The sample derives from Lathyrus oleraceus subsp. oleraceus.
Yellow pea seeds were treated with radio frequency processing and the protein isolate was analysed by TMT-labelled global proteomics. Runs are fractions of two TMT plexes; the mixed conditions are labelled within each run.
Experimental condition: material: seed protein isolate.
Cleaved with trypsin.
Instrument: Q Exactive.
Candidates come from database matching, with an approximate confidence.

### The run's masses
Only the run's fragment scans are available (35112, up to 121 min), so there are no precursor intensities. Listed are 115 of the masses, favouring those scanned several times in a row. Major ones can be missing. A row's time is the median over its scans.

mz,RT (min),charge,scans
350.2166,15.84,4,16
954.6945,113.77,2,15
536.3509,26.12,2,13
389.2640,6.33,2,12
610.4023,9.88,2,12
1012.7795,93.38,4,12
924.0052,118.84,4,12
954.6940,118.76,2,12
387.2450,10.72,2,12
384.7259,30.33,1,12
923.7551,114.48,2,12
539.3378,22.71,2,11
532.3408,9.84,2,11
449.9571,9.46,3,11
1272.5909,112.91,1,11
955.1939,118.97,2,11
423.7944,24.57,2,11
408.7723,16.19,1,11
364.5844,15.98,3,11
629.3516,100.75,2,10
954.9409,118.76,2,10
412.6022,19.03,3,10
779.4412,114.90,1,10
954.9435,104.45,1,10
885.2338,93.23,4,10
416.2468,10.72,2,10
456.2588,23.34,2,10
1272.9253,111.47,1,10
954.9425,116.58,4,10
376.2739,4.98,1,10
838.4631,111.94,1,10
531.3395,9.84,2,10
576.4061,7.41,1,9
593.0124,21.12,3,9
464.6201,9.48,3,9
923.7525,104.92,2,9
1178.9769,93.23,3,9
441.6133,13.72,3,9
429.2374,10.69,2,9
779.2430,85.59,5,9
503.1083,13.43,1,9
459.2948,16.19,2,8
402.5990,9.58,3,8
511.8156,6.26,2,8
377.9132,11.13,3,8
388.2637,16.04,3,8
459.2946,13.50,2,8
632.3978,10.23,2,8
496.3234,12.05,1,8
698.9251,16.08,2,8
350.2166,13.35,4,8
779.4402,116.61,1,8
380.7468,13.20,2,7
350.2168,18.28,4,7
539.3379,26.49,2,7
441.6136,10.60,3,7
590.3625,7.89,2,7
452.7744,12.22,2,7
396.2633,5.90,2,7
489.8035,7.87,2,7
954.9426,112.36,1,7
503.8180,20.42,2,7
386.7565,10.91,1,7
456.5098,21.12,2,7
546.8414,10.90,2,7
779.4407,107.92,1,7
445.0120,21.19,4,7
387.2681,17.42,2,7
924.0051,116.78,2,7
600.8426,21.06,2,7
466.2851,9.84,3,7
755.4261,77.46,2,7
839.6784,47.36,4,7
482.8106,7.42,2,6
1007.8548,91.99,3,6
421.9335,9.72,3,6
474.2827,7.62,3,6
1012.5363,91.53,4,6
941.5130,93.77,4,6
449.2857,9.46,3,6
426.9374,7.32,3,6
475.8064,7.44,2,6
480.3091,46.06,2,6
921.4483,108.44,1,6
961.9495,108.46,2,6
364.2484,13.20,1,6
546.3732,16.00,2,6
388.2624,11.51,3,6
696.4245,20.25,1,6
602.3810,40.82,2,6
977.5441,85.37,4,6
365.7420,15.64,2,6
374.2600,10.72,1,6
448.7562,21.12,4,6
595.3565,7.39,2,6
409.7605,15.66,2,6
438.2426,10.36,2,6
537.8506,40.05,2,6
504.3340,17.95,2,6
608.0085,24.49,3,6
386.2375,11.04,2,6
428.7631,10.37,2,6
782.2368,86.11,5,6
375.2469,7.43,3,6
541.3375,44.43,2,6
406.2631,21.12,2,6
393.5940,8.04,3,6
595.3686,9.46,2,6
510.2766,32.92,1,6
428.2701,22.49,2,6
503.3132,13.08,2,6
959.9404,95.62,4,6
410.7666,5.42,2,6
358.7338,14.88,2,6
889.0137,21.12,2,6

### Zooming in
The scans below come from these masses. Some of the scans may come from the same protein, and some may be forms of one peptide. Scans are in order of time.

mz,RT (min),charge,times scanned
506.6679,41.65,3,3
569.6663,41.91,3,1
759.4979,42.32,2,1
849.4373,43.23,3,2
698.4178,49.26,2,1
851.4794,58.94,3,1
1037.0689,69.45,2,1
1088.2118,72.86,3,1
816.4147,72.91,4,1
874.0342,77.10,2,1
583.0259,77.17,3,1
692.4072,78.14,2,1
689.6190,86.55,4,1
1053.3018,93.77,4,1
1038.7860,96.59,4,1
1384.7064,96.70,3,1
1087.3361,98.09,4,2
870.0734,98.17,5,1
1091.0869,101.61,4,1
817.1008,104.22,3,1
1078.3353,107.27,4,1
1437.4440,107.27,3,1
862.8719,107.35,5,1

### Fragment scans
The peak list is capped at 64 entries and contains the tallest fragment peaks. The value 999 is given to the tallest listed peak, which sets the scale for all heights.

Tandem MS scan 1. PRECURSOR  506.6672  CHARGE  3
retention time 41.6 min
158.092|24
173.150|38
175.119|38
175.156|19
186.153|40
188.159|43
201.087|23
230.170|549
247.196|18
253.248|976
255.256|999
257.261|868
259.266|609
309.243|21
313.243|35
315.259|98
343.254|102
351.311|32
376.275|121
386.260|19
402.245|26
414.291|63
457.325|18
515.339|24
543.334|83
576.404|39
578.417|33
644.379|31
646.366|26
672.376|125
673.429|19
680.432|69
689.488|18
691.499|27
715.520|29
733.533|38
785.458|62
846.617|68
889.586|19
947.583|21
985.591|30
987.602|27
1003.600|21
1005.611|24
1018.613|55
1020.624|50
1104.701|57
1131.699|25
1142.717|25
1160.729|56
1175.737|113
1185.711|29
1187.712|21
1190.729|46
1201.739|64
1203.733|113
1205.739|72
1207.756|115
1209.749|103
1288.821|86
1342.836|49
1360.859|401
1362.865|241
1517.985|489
Proposed sequence: (tmt)-LAEEIK(tmt)K(tmt), good
Interpreted peaks: 376.275 is y1 +K(tmt) | 733.533 is y2 +K(tmt) | 846.617 is y3 +I | 1104.701 is y5 +EE | 1175.737 is y6 +A | 343.254 is b1 +(tmt)-L | 414.291 is b2 +A | 543.334 is b3 +E | 672.376 is b4 +E | 785.458 is b5 +I | 1142.717 is b6 +K(tmt) | 715.520 is y2-H2O | 315.259 is a1 | 515.339 is a3 | 644.379 is a4 | 1517.985 is precursor | 230.170 is tag ion

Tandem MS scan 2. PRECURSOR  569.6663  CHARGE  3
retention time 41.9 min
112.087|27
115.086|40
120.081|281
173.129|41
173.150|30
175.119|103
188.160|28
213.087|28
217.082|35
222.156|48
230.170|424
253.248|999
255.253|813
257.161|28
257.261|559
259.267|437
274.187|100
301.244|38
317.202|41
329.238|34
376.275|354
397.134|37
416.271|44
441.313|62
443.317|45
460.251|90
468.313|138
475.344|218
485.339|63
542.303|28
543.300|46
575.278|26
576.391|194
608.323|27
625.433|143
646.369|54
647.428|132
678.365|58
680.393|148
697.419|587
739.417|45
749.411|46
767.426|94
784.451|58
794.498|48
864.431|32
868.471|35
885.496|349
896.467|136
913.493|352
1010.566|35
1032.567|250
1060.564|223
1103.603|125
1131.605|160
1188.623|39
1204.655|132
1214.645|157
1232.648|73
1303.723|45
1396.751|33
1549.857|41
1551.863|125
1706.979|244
Proposed sequence: (tmt)-VRPDSEFATVK(tmt), firm
Interpreted peaks: 376.275 is y1 +K(tmt) | 475.344 is y2 +V | 576.391 is y3 +T | 647.428 is y4 +A | 794.498 is y5 +F | 1010.566 is y7 +SE | 329.238 is b1 +(tmt)-V | 485.339 is b2 +R | 697.419 is b4 +PD | 784.451 is b5 +S | 913.493 is b6 +E | 1060.564 is b7 +F | 1131.605 is b8 +A | 1232.648 is b9 +T | 468.313 is b2-NH3 | 680.393 is b4-NH3 | 767.426 is b5-NH3 | 896.467 is b6-NH3 | 1214.645 is b9-H2O | 301.244 is a1 | 885.496 is a6 | 1032.567 is a7 | 1103.603 is a8 | 1204.655 is a9 | 1706.979 is precursor | 112.087 is imm(R-NH3) | 120.081 is imm(F) | 230.170 is tag ion

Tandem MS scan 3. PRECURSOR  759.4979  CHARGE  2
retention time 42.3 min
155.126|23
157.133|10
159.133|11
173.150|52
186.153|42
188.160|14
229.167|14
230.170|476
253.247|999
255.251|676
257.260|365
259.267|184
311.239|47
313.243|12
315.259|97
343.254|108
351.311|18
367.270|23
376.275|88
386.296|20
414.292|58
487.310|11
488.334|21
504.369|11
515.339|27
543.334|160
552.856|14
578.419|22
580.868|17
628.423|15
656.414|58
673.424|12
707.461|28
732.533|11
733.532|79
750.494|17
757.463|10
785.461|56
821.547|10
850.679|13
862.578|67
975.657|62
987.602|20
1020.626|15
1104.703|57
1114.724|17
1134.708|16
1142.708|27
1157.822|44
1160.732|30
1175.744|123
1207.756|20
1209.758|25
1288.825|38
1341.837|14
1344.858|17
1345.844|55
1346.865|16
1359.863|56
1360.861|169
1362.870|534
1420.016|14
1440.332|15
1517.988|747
Proposed sequence: (tmt)-LAEIEK(tmt)K(tmt), good
Interpreted peaks: 376.275 is y1 +K(tmt) | 733.532 is y2 +K(tmt) | 862.578 is y3 +E | 975.657 is y4 +I | 488.334 is y4++ | 1104.703 is y5 +E | 552.856 is y5++ | 1175.744 is y6 +A | 343.254 is b1 +(tmt)-L | 414.292 is b2 +A | 543.334 is b3 +E | 656.414 is b4 +I | 785.461 is b5 +E | 315.259 is a1 | 386.296 is a2 | 515.339 is a3 | 628.423 is a4 | 757.463 is a5 | 750.494 is precursor-H2O++ | 1517.988 is precursor | 230.170 is tag ion

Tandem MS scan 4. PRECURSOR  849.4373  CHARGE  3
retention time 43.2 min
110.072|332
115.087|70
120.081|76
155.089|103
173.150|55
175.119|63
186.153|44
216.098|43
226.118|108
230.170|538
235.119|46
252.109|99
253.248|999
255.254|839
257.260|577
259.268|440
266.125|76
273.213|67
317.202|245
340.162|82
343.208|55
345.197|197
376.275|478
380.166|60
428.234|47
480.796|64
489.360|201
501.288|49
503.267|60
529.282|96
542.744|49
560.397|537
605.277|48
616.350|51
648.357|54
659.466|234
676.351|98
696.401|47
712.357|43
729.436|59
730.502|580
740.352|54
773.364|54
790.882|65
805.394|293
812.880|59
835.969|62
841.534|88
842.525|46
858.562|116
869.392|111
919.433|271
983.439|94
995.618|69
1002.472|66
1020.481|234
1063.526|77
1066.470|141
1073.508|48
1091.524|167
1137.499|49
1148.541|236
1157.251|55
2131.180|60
Proposed sequence: (tmt)-DM(ox)TFENTAGPQNHQAVALK(tmt), good
Interpreted peaks: 376.275 is y1 +K(tmt) | 489.360 is y2 +L | 560.397 is y3 +A | 659.466 is y4 +V | 730.502 is y5 +A | 858.562 is y6 +Q | 995.618 is y7 +H | 696.401 is y11++ | 345.197 is b1 +(tmt)-D | 740.352 is b4 +M(ox)TF | 869.392 is b5 +E | 983.439 is b6 +N | 841.534 is y6-NH3 | 428.234 is b2-CH4SO | 529.282 is b3-CH4SO | 676.351 is b4-CH4SO | 805.394 is b5-CH4SO | 919.433 is b6-CH4SO | 1066.470 is b7-H2O | 1091.524 is b8-CH4SO | 1137.499 is b8-H2O | 1148.541 is b9-CH4SO | 1020.481 is b17-H2O++ | 317.202 is a1 | 712.357 is a4 | 226.118 is internal AGP | 340.162 is internal PQN | 380.166 is internal QNH | 605.277 is internal PQNHQ | 110.072 is imm(H) | 120.081 is imm(F) | 230.170 is tag ion

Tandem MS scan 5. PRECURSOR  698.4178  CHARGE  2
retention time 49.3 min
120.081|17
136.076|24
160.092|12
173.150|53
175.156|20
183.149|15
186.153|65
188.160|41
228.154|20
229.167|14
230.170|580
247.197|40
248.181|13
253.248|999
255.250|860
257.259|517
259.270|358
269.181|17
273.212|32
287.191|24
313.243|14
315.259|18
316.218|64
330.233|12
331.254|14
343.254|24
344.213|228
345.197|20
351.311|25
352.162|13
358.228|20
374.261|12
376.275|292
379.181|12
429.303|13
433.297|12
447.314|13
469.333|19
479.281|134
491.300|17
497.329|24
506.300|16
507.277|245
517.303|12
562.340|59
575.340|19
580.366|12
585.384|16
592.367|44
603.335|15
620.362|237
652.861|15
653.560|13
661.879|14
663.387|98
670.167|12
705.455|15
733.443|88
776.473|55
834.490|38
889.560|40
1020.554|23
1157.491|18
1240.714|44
Proposed sequence: (tmt)-NYLLTADK(tmt), firm
Interpreted peaks: 376.275 is y1 +K(tmt) | 491.300 is y2 +D | 562.340 is y3 +A | 663.387 is y4 +T | 776.473 is y5 +L | 889.560 is y6 +L | 344.213 is b1 +(tmt)-N | 507.277 is b2 +Y | 620.362 is b3 +L | 733.443 is b4 +L | 834.490 is b5 +T | 1020.554 is b7 +AD | 603.335 is b3-NH3 | 316.218 is a1 | 479.281 is a2 | 592.367 is a3 | 136.076 is imm(Y) | 230.170 is tag ion

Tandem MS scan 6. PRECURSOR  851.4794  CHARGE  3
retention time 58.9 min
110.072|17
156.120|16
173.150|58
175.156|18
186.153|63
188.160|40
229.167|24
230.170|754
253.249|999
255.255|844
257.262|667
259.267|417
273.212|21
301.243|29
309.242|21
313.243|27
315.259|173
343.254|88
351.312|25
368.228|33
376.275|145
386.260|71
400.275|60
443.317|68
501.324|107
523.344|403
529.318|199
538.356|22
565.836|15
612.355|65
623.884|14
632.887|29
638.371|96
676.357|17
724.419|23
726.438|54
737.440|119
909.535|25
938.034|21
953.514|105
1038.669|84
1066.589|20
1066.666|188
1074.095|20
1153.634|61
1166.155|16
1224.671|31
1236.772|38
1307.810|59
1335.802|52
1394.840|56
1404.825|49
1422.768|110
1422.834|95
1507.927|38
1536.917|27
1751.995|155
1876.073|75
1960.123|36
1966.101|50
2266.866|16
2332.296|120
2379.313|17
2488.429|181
Proposed sequence: (tmt)-IGEM(ox)PK(tmt)PTASITDVDFK(tmt), firm
Interpreted peaks: 376.275 is y1 +K(tmt) | 523.344 is y2 +F | 638.371 is y3 +D | 737.440 is y4 +V | 953.514 is y6 +TD | 1066.589 is y7 +I | 1153.634 is y8 +S | 1224.671 is y9 +A | 1422.768 is y11 +PT | 343.254 is b1 +(tmt)-I | 400.275 is b2 +G | 529.318 is b3 +E | 676.357 is b4 +M(ox) | 565.836 is b6++ +PK(tmt) | 1960.123 is y14-CH4SO | 612.355 is b4-CH4SO | 1066.666 is b6-CH4SO | 1335.802 is b9-CH4SO | 1422.834 is b10-CH4SO | 1751.995 is b13-CH4SO | 1966.101 is b15-CH4SO | 315.259 is a1 | 501.324 is a3 | 230.170 is tag ion

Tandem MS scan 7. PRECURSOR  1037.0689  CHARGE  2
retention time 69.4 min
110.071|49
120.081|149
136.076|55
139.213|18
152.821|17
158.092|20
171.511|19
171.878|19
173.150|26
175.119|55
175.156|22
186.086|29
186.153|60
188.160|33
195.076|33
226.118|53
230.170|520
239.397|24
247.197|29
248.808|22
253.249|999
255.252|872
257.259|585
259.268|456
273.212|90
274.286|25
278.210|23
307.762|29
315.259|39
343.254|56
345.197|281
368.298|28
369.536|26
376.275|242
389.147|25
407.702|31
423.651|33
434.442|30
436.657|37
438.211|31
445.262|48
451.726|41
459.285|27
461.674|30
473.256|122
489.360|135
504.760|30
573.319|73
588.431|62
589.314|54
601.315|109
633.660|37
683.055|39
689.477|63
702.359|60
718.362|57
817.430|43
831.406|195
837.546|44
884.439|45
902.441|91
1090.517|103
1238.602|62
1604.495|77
Proposed sequence: (tmt)-DQQTEATSFFTVIK(tmt), firm
Interpreted peaks: 376.275 is y1 +K(tmt) | 489.360 is y2 +I | 588.431 is y3 +V | 689.477 is y4 +T | 345.197 is b1 +(tmt)-D | 473.256 is b2 +Q | 601.315 is b3 +Q | 702.359 is b4 +T | 831.406 is b5 +E | 902.441 is b6 +A | 1090.517 is b8 +TS | 884.439 is b6-H2O | 445.262 is a2 | 573.319 is a3 | 120.081 is imm(F) | 230.170 is tag ion

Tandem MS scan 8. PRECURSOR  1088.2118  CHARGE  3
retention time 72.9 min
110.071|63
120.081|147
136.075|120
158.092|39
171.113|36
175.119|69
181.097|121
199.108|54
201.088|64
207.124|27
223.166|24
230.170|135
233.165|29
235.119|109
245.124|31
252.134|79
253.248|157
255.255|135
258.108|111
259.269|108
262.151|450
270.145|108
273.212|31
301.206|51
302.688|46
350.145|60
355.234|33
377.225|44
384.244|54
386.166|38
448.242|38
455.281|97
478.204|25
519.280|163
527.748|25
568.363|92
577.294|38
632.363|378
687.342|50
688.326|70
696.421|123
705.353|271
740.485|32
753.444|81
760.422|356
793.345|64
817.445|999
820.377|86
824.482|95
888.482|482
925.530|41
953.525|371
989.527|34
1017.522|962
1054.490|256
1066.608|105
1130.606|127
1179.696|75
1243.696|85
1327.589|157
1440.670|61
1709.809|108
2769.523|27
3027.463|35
Proposed sequence: (tmt)-AM(ox)ALQGAEILFYPTAIGSEPHDQSIDSR, firm
Interpreted peaks: 175.119 is y1 +R | 262.151 is y2 +S | 577.294 is y5 +SID | 705.353 is y6 +Q | 820.377 is y7 +D | 1054.490 is y9 +PH | 527.748 is y9++ | 1327.589 is y12 +GSE | 1440.670 is y13 +I | 1709.809 is y16 +PTA | 301.206 is b1 +(tmt)-A | 448.242 is b2 +M(ox) | 519.280 is b3 +A | 632.363 is b4 +L | 760.422 is b5 +Q | 817.445 is b6 +G | 888.482 is b7 +A | 1017.522 is b8 +E | 1130.606 is b9 +I | 1243.696 is b10 +L | 158.092 is y1-NH3 | 245.124 is y2-NH3 | 687.342 is y6-H2O | 688.326 is y6-NH3 | 384.244 is b2-CH4SO | 455.281 is b3-CH4SO | 568.363 is b4-CH4SO | 696.421 is b5-CH4SO | 753.444 is b6-CH4SO | 824.482 is b7-CH4SO | 953.525 is b8-CH4SO | 1066.608 is b9-CH4SO | 1179.696 is b10-CH4SO | 273.212 is a1 | 989.527 is a8 | 171.113 is internal IG | 181.097 is internal PT-H2O | 199.108 is internal PT | 201.088 is internal AE | 207.124 is internal PH-CO | 235.119 is internal PH | 252.134 is internal PTA-H2O | 258.108 is internal GAE | 270.145 is internal PTA | 350.145 is internal PHD | 386.166 is internal QGAE | 478.204 is internal PHDQ | 110.071 is imm(H) | 120.081 is imm(F) | 136.075 is imm(Y) | 230.170 is tag ion

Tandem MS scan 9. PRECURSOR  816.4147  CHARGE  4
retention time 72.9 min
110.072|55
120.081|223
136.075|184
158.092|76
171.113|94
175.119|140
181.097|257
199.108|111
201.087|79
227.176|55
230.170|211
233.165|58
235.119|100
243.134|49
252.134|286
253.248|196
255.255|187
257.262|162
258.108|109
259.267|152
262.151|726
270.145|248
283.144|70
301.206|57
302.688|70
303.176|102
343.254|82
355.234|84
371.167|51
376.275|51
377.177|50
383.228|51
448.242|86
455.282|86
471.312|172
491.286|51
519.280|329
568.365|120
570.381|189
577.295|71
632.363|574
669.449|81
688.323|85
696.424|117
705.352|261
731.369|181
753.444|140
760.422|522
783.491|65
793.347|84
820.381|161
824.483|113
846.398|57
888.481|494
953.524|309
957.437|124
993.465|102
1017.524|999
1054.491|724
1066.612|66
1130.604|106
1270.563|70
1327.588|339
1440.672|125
The same neutral mass as scan 8, at another charge and at about the same time. The peaks in common include scan 8's y1, y2, y5, y6, y7, y9, y12 and y13.
Proposed sequence: (tmt)-AM(ox)ALQGAEILFYPTAIGSEPHDQSIDSR, firm
Interpreted peaks: 175.119 is y1 +R | 262.151 is y2 +S | 377.177 is y3 +D | 577.295 is y5 +SI | 705.352 is y6 +Q | 820.381 is y7 +D | 957.437 is y8 +H | 1054.491 is y9 +P | 1270.563 is y11 +SE | 1327.588 is y12 +G | 1440.672 is y13 +I | 301.206 is b1 +(tmt)-A | 448.242 is b2 +M(ox) | 519.280 is b3 +A | 632.363 is b4 +L | 760.422 is b5 +Q | 888.481 is b7 +GA | 1017.524 is b8 +E | 1130.604 is b9 +I | 158.092 is y1-NH3 | 688.323 is y6-NH3 | 846.398 is y16-H2O++ | 455.282 is b3-CH4SO | 568.365 is b4-CH4SO | 696.424 is b5-CH4SO | 753.444 is b6-CH4SO | 824.483 is b7-CH4SO | 953.524 is b8-CH4SO | 1066.612 is b9-CH4SO | 491.286 is a3 | 171.113 is internal IG | 181.097 is internal PT-H2O | 199.108 is internal PT | 201.087 is internal AE | 227.176 is internal IL | 235.119 is internal PH | 243.134 is internal EI | 252.134 is internal PTA-H2O | 258.108 is internal GAE | 270.145 is internal PTA | 383.228 is internal PTAI | 110.072 is imm(H) | 120.081 is imm(F) | 136.075 is imm(Y) | 230.170 is tag ion

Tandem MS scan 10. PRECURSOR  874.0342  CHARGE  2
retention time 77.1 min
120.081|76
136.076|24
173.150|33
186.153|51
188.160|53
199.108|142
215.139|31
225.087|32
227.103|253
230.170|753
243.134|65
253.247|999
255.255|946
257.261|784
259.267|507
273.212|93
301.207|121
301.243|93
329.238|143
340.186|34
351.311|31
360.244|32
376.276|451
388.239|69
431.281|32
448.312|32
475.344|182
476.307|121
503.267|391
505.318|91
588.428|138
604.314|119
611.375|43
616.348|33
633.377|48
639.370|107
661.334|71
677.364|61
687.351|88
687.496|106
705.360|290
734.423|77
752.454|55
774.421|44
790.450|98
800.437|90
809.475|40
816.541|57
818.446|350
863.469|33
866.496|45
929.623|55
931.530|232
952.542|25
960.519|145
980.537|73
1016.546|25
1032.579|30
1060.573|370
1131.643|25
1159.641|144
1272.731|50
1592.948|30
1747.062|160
Proposed sequence: (tmt)-ASDTTLLEVLVK(tmt), firm
Interpreted peaks: 376.276 is y1 +K(tmt) | 475.344 is y2 +V | 588.428 is y3 +L | 687.496 is y4 +V | 816.541 is y5 +E | 929.623 is y6 +L | 301.207 is b1 +(tmt)-A | 388.239 is b2 +S | 503.267 is b3 +D | 604.314 is b4 +T | 705.360 is b5 +T | 818.446 is b6 +L | 931.530 is b7 +L | 1060.573 is b8 +E | 1159.641 is b9 +V | 1272.731 is b10 +L | 687.351 is b5-H2O | 800.437 is b6-H2O | 273.212 is a1 | 360.244 is a2 | 677.364 is a5 | 790.450 is a6 | 1032.579 is a8 | 1131.643 is a9 | 1747.062 is precursor | 230.170 is tag ion

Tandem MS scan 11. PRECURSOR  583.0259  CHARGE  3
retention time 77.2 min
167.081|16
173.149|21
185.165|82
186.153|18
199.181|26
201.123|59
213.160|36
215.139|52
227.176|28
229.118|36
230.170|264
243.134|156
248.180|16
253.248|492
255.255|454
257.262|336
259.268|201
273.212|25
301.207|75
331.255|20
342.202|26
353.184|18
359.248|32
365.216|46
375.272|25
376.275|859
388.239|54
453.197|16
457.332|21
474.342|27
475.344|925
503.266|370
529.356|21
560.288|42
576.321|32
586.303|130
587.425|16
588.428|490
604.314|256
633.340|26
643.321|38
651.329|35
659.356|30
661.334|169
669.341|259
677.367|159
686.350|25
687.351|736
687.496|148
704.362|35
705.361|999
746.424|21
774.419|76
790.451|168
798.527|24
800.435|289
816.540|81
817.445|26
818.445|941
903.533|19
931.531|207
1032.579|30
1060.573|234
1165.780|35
The same neutral mass as scan 10, at another charge and at about the same time. Recurring here: that scan's b6, b7, b8, y1, y2, y3, y4 and y5.
Proposed sequence: (tmt)-ASDTTLLEVLVK(tmt), firm
Interpreted peaks: 376.275 is y1 +K(tmt) | 475.344 is y2 +V | 588.428 is y3 +L | 687.496 is y4 +V | 816.540 is y5 +E | 301.207 is b1 +(tmt)-A | 388.239 is b2 +S | 503.266 is b3 +D | 604.314 is b4 +T | 705.361 is b5 +T | 818.445 is b6 +L | 931.531 is b7 +L | 1060.573 is b8 +E | 359.248 is y1-NH3 | 457.332 is y2-H2O | 798.527 is y5-H2O | 586.303 is b4-H2O | 687.351 is b5-H2O | 800.435 is b6-H2O | 273.212 is a1 | 576.321 is a4 | 677.367 is a5 | 790.451 is a6 | 903.533 is a7 | 1032.579 is a8 | 185.165 is internal VL-CO | 199.181 is internal LL-CO | 201.123 is internal EV-CO | 213.160 is internal VL | 215.139 is internal TL | 227.176 is internal LL | 229.118 is internal EV | 243.134 is internal LE | 342.202 is internal LEV | 230.170 is tag ion

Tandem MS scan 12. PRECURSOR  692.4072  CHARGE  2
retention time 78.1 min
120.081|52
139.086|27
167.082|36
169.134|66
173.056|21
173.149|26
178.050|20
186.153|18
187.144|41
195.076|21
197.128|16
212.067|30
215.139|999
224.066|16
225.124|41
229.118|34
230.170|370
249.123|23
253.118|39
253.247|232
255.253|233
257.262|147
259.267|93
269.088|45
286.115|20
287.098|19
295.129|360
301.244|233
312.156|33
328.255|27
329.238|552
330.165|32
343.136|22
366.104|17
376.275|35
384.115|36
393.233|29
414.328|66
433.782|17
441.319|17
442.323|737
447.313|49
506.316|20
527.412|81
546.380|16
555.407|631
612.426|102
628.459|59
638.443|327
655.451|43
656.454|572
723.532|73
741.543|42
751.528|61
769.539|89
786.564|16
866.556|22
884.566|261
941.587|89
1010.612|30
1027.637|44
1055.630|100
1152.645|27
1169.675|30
Proposed sequence: (tmt)-VLLTLDGNNPV, firm
Interpreted peaks: 215.139 is y2 +PV | 329.238 is b1 +(tmt)-V | 442.323 is b2 +L | 555.407 is b3 +L | 656.454 is b4 +T | 769.539 is b5 +L | 884.566 is b6 +D | 941.587 is b7 +G | 1055.630 is b8 +N | 1169.675 is b9 +N | 197.128 is y2-H2O | 312.156 is y3-NH3 | 638.443 is b4-H2O | 751.528 is b5-H2O | 866.556 is b6-H2O | 1152.645 is b9-NH3 | 301.244 is a1 | 414.328 is a2 | 527.412 is a3 | 628.459 is a4 | 741.543 is a5 | 1027.637 is a8 | 173.056 is internal DG | 229.118 is internal LD | 286.115 is internal GNN | 287.098 is internal DGN | 330.165 is internal TLD | 230.170 is tag ion

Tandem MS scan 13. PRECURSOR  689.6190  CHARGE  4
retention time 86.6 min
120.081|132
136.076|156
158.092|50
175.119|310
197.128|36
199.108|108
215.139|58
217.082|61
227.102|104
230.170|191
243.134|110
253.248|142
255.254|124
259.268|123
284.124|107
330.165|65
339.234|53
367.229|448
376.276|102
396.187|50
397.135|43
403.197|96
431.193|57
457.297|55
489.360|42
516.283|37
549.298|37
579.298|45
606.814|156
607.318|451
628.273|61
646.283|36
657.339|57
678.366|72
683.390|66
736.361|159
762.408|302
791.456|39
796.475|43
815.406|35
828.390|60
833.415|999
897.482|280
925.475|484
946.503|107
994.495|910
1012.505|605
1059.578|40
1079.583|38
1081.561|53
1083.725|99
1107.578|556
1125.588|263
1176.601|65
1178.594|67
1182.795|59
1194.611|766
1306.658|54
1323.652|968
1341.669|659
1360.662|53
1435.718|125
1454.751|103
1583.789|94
Proposed sequence: (tmt)-HPPSNYSLSELELLLPEGFLDR, firm
Interpreted peaks: 175.119 is y1 +R | 607.318 is y5 | 736.361 is y6 +E | 833.415 is y7 +P | 946.503 is y8 +L | 1059.578 is y9 +L | 367.229 is b1 +(tmt)-H | 762.408 is b5 | 925.475 is b6 +Y | 1012.505 is b7 +S | 1125.588 is b8 +L | 606.814 is b9++ +S | 1341.669 is b10 +E | 1454.751 is b11 +L | 1583.789 is b12 +E | 158.092 is y1-NH3 | 815.406 is y7-H2O | 994.495 is b7-H2O | 1107.578 is b8-H2O | 1194.611 is b9-H2O | 1323.652 is b10-H2O | 339.234 is a1 | 897.482 is a6 | 199.108 is internal PE-CO | 215.139 is internal EL-CO | 217.082 is internal SE | 227.102 is internal PE | 243.134 is internal EL | 284.124 is internal PEG | 330.165 is internal LSE | 396.187 is internal PPSN | 431.193 is internal PEGF | 646.283 is internal PPSNYS | 120.081 is imm(F) | 136.076 is imm(Y) | 230.170 is tag ion

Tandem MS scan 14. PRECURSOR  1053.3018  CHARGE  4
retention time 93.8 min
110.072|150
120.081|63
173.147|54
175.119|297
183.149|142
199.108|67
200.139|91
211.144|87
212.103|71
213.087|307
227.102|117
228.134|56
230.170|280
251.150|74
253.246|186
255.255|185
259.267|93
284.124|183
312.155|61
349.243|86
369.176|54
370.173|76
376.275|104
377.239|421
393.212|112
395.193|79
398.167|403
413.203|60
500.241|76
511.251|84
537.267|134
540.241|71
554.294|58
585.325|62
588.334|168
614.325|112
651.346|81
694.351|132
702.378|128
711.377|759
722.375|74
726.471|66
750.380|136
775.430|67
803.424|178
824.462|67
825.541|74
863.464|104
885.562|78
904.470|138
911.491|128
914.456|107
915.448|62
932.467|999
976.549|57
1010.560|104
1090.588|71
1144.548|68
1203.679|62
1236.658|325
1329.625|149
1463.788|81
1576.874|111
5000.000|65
Proposed sequence: (tmt)-FPNNTEPDANIESLPISDSLHLINLPEVSLPPNIDR, good
Interpreted peaks: 175.119 is y1 +R | 614.325 is y5 | 711.377 is y6 +P | 824.462 is y7 +L | 911.491 is y8 +S | 1010.560 is y9 +V | 1236.658 is y11 +PE | 1463.788 is y13 +NL | 1576.874 is y14 +I | 377.239 is b1 +(tmt)-F | 588.334 is b3 +PN | 702.378 is b4 +N | 803.424 is b5 +T | 932.467 is b6 +E | 1144.548 is b8 +PD | 1329.625 is b10 +AN | 500.241 is y4-NH3 | 694.351 is y6-NH3 | 914.456 is b6-H2O | 915.448 is b6-NH3 | 349.243 is a1 | 775.430 is a5 | 904.470 is a6 | 183.149 is internal LP-CO | 199.108 is internal EP-CO | 200.139 is internal NI-CO | 211.144 is internal LP | 212.103 is internal PN | 213.087 is internal PD | 227.102 is internal EP | 228.134 is internal NI | 251.150 is internal LH | 284.124 is internal PDA | 398.167 is internal PDAN | 413.203 is internal PISD | 511.251 is internal PDANI | 537.267 is internal PPNID | 110.072 is imm(H) | 120.081 is imm(F) | 230.170 is tag ion

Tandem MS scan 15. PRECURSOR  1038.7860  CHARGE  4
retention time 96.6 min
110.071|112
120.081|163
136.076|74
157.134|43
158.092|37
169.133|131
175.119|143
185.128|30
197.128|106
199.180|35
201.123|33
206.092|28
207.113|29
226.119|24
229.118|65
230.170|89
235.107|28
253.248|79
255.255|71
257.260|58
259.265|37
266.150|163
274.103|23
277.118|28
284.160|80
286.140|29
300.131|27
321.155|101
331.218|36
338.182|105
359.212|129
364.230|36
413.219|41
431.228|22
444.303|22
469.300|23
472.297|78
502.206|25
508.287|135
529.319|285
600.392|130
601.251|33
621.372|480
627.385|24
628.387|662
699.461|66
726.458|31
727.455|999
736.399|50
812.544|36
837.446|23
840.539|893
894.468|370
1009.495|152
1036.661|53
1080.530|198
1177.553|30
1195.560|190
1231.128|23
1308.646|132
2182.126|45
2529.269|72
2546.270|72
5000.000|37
Proposed sequence: (tmt)-ELGVVIPVSFFEEANNAHYNSIAIIDADGTDLGIYR, firm
Interpreted peaks: 175.119 is y1 +R | 338.182 is y2 +Y | 508.287 is y4 +GI | 621.372 is y5 +L | 736.399 is y6 +D | 837.446 is y7 +T | 894.468 is y8 +G | 1009.495 is y9 +D | 1080.530 is y10 +A | 1195.560 is y11 +D | 1308.646 is y12 +I | 359.212 is b1 +(tmt)-E | 472.297 is b2 +L | 529.319 is b3 +G | 628.387 is b4 +V | 727.455 is b5 +V | 840.539 is b6 +I | 1036.661 is b8 +PV | 158.092 is y1-NH3 | 321.155 is y2-NH3 | 1177.553 is y11-H2O | 2529.269 is b21-H2O | 331.218 is a1 | 444.303 is a2 | 600.392 is a4 | 699.461 is a5 | 812.544 is a6 | 157.134 is internal IA-CO | 169.133 is internal PV-CO | 185.128 is internal IA | 197.128 is internal PV | 201.123 is internal SI | 207.113 is internal SF-CO | 229.118 is internal ID | 235.107 is internal SF | 266.150 is internal PVS-H2O | 274.103 is internal DGT | 277.118 is internal FE | 284.160 is internal PVS | 286.140 is internal DLG | 300.131 is internal ANN | 431.228 is internal PVSF | 502.206 is internal HYNS | 110.071 is imm(H) | 120.081 is imm(F) | 136.076 is imm(Y) | 230.170 is tag ion

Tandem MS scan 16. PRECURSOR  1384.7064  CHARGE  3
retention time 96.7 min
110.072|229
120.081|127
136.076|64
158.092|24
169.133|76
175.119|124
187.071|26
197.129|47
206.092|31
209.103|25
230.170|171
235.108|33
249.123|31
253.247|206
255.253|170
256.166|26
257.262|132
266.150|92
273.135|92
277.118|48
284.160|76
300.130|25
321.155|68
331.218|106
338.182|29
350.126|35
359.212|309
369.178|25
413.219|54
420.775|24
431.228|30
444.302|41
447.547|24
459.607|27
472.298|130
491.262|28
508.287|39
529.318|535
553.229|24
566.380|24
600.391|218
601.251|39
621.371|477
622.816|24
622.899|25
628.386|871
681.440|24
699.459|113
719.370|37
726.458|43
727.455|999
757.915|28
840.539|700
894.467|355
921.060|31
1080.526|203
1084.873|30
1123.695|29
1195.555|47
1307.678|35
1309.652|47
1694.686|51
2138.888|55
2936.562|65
The same neutral mass as scan 15, at another charge and at about the same time. Shared peaks include scan 15's b6, y1, y2, y4, y5, y8, y10 and y11.
Proposed sequence: (tmt)-ELGVVIPVSFFEEANNAHYNSIAIIDADGTDLGIYR, good
Interpreted peaks: 175.119 is y1 +R | 338.182 is y2 +Y | 508.287 is y4 +GI | 621.371 is y5 +L | 894.467 is y8 +GTD | 1080.526 is y10 +AD | 1195.555 is y11 +D | 359.212 is b1 +(tmt)-E | 472.298 is b2 +L | 529.318 is b3 +G | 628.386 is b4 +V | 727.455 is b5 +V | 840.539 is b6 +I | 1123.695 is b9 +PVS | 158.092 is y1-NH3 | 321.155 is y2-NH3 | 491.262 is y4-NH3 | 719.370 is y6-NH3 | 331.218 is a1 | 444.302 is a2 | 600.391 is a4 | 699.459 is a5 | 169.133 is internal PV-CO | 187.071 is internal DA | 197.129 is internal PV | 209.103 is internal AH | 235.108 is internal SF | 249.123 is internal FE-CO | 256.166 is internal GVV | 266.150 is internal PVS-H2O | 277.118 is internal FE | 284.160 is internal PVS | 300.130 is internal ANN | 431.228 is internal PVSF | 553.229 is internal FFEE | 110.072 is imm(H) | 120.081 is imm(F) | 136.076 is imm(Y) | 230.170 is tag ion

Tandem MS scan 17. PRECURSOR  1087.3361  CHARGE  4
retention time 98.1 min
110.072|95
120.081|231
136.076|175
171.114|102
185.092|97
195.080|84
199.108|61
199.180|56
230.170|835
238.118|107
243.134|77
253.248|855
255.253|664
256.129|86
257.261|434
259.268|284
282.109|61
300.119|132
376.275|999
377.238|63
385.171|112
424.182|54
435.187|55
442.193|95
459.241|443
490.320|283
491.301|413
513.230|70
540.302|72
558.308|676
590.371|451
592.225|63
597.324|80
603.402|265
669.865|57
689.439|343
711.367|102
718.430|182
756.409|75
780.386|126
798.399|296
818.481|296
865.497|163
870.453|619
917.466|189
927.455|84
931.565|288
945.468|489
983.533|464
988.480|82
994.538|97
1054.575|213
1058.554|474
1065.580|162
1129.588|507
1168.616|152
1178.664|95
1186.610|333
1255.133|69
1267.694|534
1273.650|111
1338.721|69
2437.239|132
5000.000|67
Proposed sequence: (tmt)-FYGNSFIAGPTGEIVSVADDK(tmt)EEAVLIAEFDLNK(tmt), firm
Interpreted peaks: 376.275 is y1 +K(tmt) | 490.320 is y2 +N | 603.402 is y3 +L | 718.430 is y4 +D | 865.497 is y5 +F | 994.538 is y6 +E | 1065.580 is y7 +A | 1178.664 is y8 +I | 377.238 is b1 +(tmt)-F | 540.302 is b2 +Y | 597.324 is b3 +G | 711.367 is b4 +N | 798.399 is b5 +S | 945.468 is b6 +F | 1058.554 is b7 +I | 1129.588 is b8 +A | 1186.610 is b9 +G | 780.386 is b5-H2O | 927.455 is b6-H2O | 238.118 is internal GPT-H2O | 256.129 is internal GPT | 385.171 is internal PTGE | 120.081 is imm(F) | 136.076 is imm(Y) | 230.170 is tag ion

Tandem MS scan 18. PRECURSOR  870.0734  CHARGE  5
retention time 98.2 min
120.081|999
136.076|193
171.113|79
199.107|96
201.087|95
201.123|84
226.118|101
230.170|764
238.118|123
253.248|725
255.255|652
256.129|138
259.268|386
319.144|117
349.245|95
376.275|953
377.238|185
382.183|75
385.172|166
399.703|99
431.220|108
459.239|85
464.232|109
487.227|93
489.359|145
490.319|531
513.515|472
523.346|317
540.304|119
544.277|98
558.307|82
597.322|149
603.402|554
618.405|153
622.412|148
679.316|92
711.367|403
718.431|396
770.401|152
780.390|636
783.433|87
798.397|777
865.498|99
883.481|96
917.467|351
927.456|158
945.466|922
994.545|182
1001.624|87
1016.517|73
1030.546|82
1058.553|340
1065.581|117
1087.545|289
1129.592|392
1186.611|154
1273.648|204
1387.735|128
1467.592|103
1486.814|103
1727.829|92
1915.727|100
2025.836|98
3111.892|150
The same neutral mass as scan 17, in a different charge state and at about the same time. The peaks in common include scan 17's b9, y1, y2, y3, y4, y5, y6 and y7.
Proposed sequence: (tmt)-FYGNSFIAGPTGEIVSVADDK(tmt)EEAVLIAEFDLNK(tmt), good
Interpreted peaks: 376.275 is y1 +K(tmt) | 490.319 is y2 +N | 603.402 is y3 +L | 718.431 is y4 +D | 865.498 is y5 +F | 994.545 is y6 +E | 1065.581 is y7 +A | 377.238 is b1 +(tmt)-F | 540.304 is b2 +Y | 597.322 is b3 +G | 711.367 is b4 +N | 798.397 is b5 +S | 945.466 is b6 +F | 1058.553 is b7 +I | 1129.592 is b8 +A | 1186.611 is b9 +G | 780.390 is b5-H2O | 927.456 is b6-H2O | 349.245 is a1 | 770.401 is a5 | 917.467 is a6 | 171.113 is internal VA | 199.107 is internal PT | 201.087 is internal EA | 226.118 is internal AGP | 238.118 is internal GPT-H2O | 256.129 is internal GPT | 385.172 is internal PTGE | 120.081 is imm(F) | 136.076 is imm(Y) | 230.170 is tag ion

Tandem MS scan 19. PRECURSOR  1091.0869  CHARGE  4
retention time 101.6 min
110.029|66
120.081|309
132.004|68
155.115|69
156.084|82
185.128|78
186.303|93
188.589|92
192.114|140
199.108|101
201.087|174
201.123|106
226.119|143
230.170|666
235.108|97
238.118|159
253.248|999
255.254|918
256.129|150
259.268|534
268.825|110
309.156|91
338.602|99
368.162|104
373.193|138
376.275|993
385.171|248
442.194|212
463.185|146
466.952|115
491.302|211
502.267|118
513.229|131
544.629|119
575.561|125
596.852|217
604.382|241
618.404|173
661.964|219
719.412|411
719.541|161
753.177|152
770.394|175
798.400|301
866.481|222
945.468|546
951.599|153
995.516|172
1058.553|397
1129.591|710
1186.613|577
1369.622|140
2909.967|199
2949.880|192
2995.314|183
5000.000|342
Proposed sequence: (tmt)-FYGNSFIAGPTGEIVSIADDK(tmt)EEAVLIAEFDLDK(tmt), good
Interpreted peaks: 376.275 is y1 +K(tmt) | 491.302 is y2 +D | 604.382 is y3 +L | 719.412 is y4 +D | 866.481 is y5 +F | 995.516 is y6 +E | 798.400 is b5 | 945.468 is b6 +F | 1058.553 is b7 +I | 1129.591 is b8 +A | 1186.613 is b9 +G | 226.119 is internal AGP | 238.118 is internal GPT-H2O | 256.129 is internal GPT | 385.171 is internal PTGE | 463.185 is internal AEFD | 120.081 is imm(F) | 230.170 is tag ion

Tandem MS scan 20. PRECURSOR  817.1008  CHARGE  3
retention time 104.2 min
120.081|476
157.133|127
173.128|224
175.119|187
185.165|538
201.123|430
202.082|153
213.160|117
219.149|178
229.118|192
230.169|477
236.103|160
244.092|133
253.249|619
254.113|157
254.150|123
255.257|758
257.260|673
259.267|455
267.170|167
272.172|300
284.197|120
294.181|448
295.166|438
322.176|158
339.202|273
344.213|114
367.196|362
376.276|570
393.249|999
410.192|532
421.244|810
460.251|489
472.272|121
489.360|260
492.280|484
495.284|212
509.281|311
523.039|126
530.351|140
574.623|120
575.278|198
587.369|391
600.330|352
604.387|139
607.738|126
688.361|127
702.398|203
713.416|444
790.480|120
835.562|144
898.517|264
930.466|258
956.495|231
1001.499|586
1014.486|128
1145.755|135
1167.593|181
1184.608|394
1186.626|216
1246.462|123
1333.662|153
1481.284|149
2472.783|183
Proposed sequence: unknown
A peptide near this m/z would explain some peaks: (tmt)-NQQLQDLDLFVNSVDLK(tmt) [z=3] - 376.276 is y1 | 472.272 is b2 | 489.360 is y2 | 600.330 is b3 | 604.387 is y3 | 713.416 is b4 | 956.495 is b6 | 1184.608 is b8

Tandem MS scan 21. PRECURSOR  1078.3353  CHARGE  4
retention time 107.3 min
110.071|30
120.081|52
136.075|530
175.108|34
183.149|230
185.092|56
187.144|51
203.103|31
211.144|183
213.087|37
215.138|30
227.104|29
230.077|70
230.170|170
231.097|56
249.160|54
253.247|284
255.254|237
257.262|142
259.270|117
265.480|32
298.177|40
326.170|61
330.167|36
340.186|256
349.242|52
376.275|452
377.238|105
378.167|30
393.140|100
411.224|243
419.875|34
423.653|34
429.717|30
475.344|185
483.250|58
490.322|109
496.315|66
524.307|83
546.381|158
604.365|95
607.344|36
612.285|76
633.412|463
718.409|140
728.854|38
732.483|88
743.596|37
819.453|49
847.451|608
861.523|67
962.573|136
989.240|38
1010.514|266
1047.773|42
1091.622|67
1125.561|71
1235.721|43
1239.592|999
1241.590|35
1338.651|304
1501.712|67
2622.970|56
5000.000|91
Proposed sequence: (tmt)-FINNEYNDVYLVTTIDPIPLEALTLQETEVSAVK(tmt), firm
Interpreted peaks: 376.275 is y1 +K(tmt) | 475.344 is y2 +V | 546.381 is y3 +A | 633.412 is y4 +S | 732.483 is y5 +V | 861.523 is y6 +E | 962.573 is y7 +T | 1091.622 is y8 +E | 377.238 is b1 +(tmt)-F | 490.322 is b2 +I | 604.365 is b3 +N | 718.409 is b4 +N | 847.451 is b5 +E | 1010.514 is b6 +Y | 1239.592 is b8 +ND | 1338.651 is b9 +V | 1501.712 is b10 +Y | 349.242 is a1 | 819.453 is a5 | 175.108 is internal TT-CO | 183.149 is internal PI-CO | 185.092 is internal DP-CO | 187.144 is internal TI-CO | 203.103 is internal TT | 211.144 is internal PI | 213.087 is internal DP | 215.138 is internal TI | 230.077 is internal ND | 231.097 is internal ET | 326.170 is internal IDP | 330.167 is internal TID | 340.186 is internal PLE | 378.167 is internal DVY | 393.140 is internal YND | 411.224 is internal PLEA | 524.307 is internal PLEAL | 120.081 is imm(F) | 136.075 is imm(Y) | 230.170 is tag ion

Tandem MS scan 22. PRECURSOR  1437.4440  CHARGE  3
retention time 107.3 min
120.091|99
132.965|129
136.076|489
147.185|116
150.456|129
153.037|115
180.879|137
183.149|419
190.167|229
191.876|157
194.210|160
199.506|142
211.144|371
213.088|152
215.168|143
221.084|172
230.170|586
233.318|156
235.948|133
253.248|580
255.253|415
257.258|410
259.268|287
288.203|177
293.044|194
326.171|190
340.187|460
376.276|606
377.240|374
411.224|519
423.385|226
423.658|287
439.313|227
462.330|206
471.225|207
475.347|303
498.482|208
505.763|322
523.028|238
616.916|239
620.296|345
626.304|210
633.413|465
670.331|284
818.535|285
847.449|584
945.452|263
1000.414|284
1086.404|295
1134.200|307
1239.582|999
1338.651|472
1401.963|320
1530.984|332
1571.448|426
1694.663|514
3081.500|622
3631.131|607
The same neutral mass as scan 21, at another charge and at about the same time. The peaks in common include scan 21's b1, b5, b8, b9, y1, y2 and y4.
Proposed sequence: (tmt)-FINNEYNDVYLVTTIDPIPLEALTLQETEVSAVK(tmt), tentative
Interpreted peaks: 376.276 is y1 +K(tmt) | 475.347 is y2 +V | 633.413 is y4 +SA | 377.240 is b1 +(tmt)-F | 847.449 is b5 | 1239.582 is b8 +YND | 1338.651 is b9 +V | 462.330 is a2 | 326.171 is internal IDP | 340.187 is internal PLE | 411.224 is internal PLEA | 136.076 is imm(Y) | 230.170 is tag ion

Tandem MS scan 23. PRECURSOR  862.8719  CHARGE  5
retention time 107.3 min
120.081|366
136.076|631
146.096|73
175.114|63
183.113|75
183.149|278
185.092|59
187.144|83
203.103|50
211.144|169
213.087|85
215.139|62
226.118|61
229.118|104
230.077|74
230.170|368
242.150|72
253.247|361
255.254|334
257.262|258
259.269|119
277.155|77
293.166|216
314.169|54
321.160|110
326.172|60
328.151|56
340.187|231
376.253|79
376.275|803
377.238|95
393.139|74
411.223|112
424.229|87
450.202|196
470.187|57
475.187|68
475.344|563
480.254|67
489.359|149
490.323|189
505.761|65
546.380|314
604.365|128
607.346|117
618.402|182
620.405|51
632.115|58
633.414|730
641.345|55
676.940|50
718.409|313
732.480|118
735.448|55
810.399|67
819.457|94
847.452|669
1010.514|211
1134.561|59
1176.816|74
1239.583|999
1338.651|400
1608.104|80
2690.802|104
Same neutral mass as scan 21, at another charge and at about the same time. The peaks in common include that scan's b6, b8, b9, y1, y2, y3, y4 and y5.
Proposed sequence: (tmt)-FINNEYNDVYLVTTIDPIPLEALTLQETEVSAVK(tmt), good
Interpreted peaks: 376.275 is y1 +K(tmt) | 475.344 is y2 +V | 546.380 is y3 +A | 633.414 is y4 +S | 732.480 is y5 +V | 377.238 is b1 +(tmt)-F | 490.323 is b2 +I | 604.365 is b3 +N | 718.409 is b4 +N | 847.452 is b5 +E | 1010.514 is b6 +Y | 1239.583 is b8 +ND | 1338.651 is b9 +V | 819.457 is a5 | 183.149 is internal PI-CO | 185.092 is internal DP-CO | 187.144 is internal TI-CO | 203.103 is internal TT | 211.144 is internal PI | 213.087 is internal DP | 215.139 is internal TI | 229.118 is internal ID | 230.077 is internal ND | 242.150 is internal LQ | 277.155 is internal YL | 314.169 is internal LEA | 326.172 is internal IDP | 340.187 is internal PLE | 393.139 is internal YND | 411.223 is internal PLEA | 120.081 is imm(F) | 136.076 is imm(Y) | 230.170 is tag ion

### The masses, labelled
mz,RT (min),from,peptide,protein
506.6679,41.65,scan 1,(tmt)-LAEEIK(tmt)K(tmt),-
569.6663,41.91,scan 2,(tmt)-VRPDSEFATVK(tmt),Pectinesterase (A0A9D4VWF3)
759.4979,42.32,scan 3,(tmt)-LAEIEK(tmt)K(tmt),-
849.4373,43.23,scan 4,(tmt)-DM(ox)TFENTAGPQNHQAVALK(tmt),Pectinesterase (A0A9D4VWF3)
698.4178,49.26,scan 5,(tmt)-NYLLTADK(tmt),Glycosyltransferase (A0A9D4Y6H8)
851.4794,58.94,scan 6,(tmt)-IGEM(ox)PK(tmt)PTASITDVDFK(tmt),Water stress and hypersensitive response domain-containing protein (A0A9D4XVY5)
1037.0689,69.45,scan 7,(tmt)-DQQTEATSFFTVIK(tmt),Nudix hydrolase 3 (A0A9D4X8K8)
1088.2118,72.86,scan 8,(tmt)-AM(ox)ALQGAEILFYPTAIGSEPHDQSIDSR,N-carbamoylputrescine amidase (A0A9D5BNQ5)
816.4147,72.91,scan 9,(tmt)-AM(ox)ALQGAEILFYPTAIGSEPHDQSIDSR,N-carbamoylputrescine amidase (A0A9D5BNQ5)
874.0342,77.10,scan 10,(tmt)-ASDTTLLEVLVK(tmt),Water stress and hypersensitive response domain-containing protein (A0A9D4XVY5)
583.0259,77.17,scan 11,(tmt)-ASDTTLLEVLVK(tmt),Water stress and hypersensitive response domain-containing protein (A0A9D4XVY5)
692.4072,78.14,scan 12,(tmt)-VLLTLDGNNPV,N-carbamoylputrescine amidase (A0A9D5BNQ5)
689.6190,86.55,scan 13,(tmt)-HPPSNYSLSELELLLPEGFLDR,Glycosyltransferase (A0A9D4Y6H8)
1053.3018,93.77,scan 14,(tmt)-FPNNTEPDANIESLPISDSLHLINLPEVSLPPNIDR,Glycosyltransferase (A0A9D4Y6H8)
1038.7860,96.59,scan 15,(tmt)-ELGVVIPVSFFEEANNAHYNSIAIIDADGTDLGIYR,N-carbamoylputrescine amidase (A0A9D5BNQ5)
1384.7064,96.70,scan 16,(tmt)-ELGVVIPVSFFEEANNAHYNSIAIIDADGTDLGIYR,N-carbamoylputrescine amidase (A0A9D5BNQ5)
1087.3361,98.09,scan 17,(tmt)-FYGNSFIAGPTGEIVSVADDK(tmt)EEAVLIAEFDLNK(tmt),N-carbamoylputrescine amidase (A0A9D5BNQ5)
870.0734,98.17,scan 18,(tmt)-FYGNSFIAGPTGEIVSVADDK(tmt)EEAVLIAEFDLNK(tmt),N-carbamoylputrescine amidase (A0A9D5BNQ5)
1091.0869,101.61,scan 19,(tmt)-FYGNSFIAGPTGEIVSIADDK(tmt)EEAVLIAEFDLDK(tmt),a variant or close relative of N-carbamoylputrescine amidase (A0A9D5BNQ5)
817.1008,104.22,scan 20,no label,-
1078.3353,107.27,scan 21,(tmt)-FINNEYNDVYLVTTIDPIPLEALTLQETEVSAVK(tmt),Nudix hydrolase 3 (A0A9D4X8K8)
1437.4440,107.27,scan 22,(tmt)-FINNEYNDVYLVTTIDPIPLEALTLQETEVSAVK(tmt) (uncertain),"Nudix hydrolase 3 (A0A9D4X8K8), if the peptide is right"
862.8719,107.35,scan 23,(tmt)-FINNEYNDVYLVTTIDPIPLEALTLQETEVSAVK(tmt),Nudix hydrolase 3 (A0A9D4X8K8)

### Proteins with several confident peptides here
- Scans 2 and 4: 2 peptides of Pectinesterase (KIW84_076417, A0A9D4VWF3). These scans cover residues 271-289 and 377-387 of its 490 residues.
- Scans 5, 13 and 14: 3 peptides of Glycosyltransferase (KIW84_020490, A0A9D4Y6H8). These scans cover residues 43-78, 317-338 and 421-428 of its 482 residues.
- Scans 6, 10 and 11: 2 peptides of Water stress and hypersensitive response domain-containing protein (KIW84_033486, A0A9D4XVY5). These scans cover residues 146-162 and 214-225 of its 282 residues.
- Scans 7, 21 and 23: 2 peptides of Nudix hydrolase 3 (KIW84_040839, A0A9D4X8K8). These scans cover residues 136-169 and 367-380 of its 788 residues. Scan 22 may belong here too.
- Scans 8, 9, 12, 15, 16, 17, 18 and 19: 5 peptides of N-carbamoylputrescine amidase (KIW84_014776, A0A9D5BNQ5) or of its close relatives.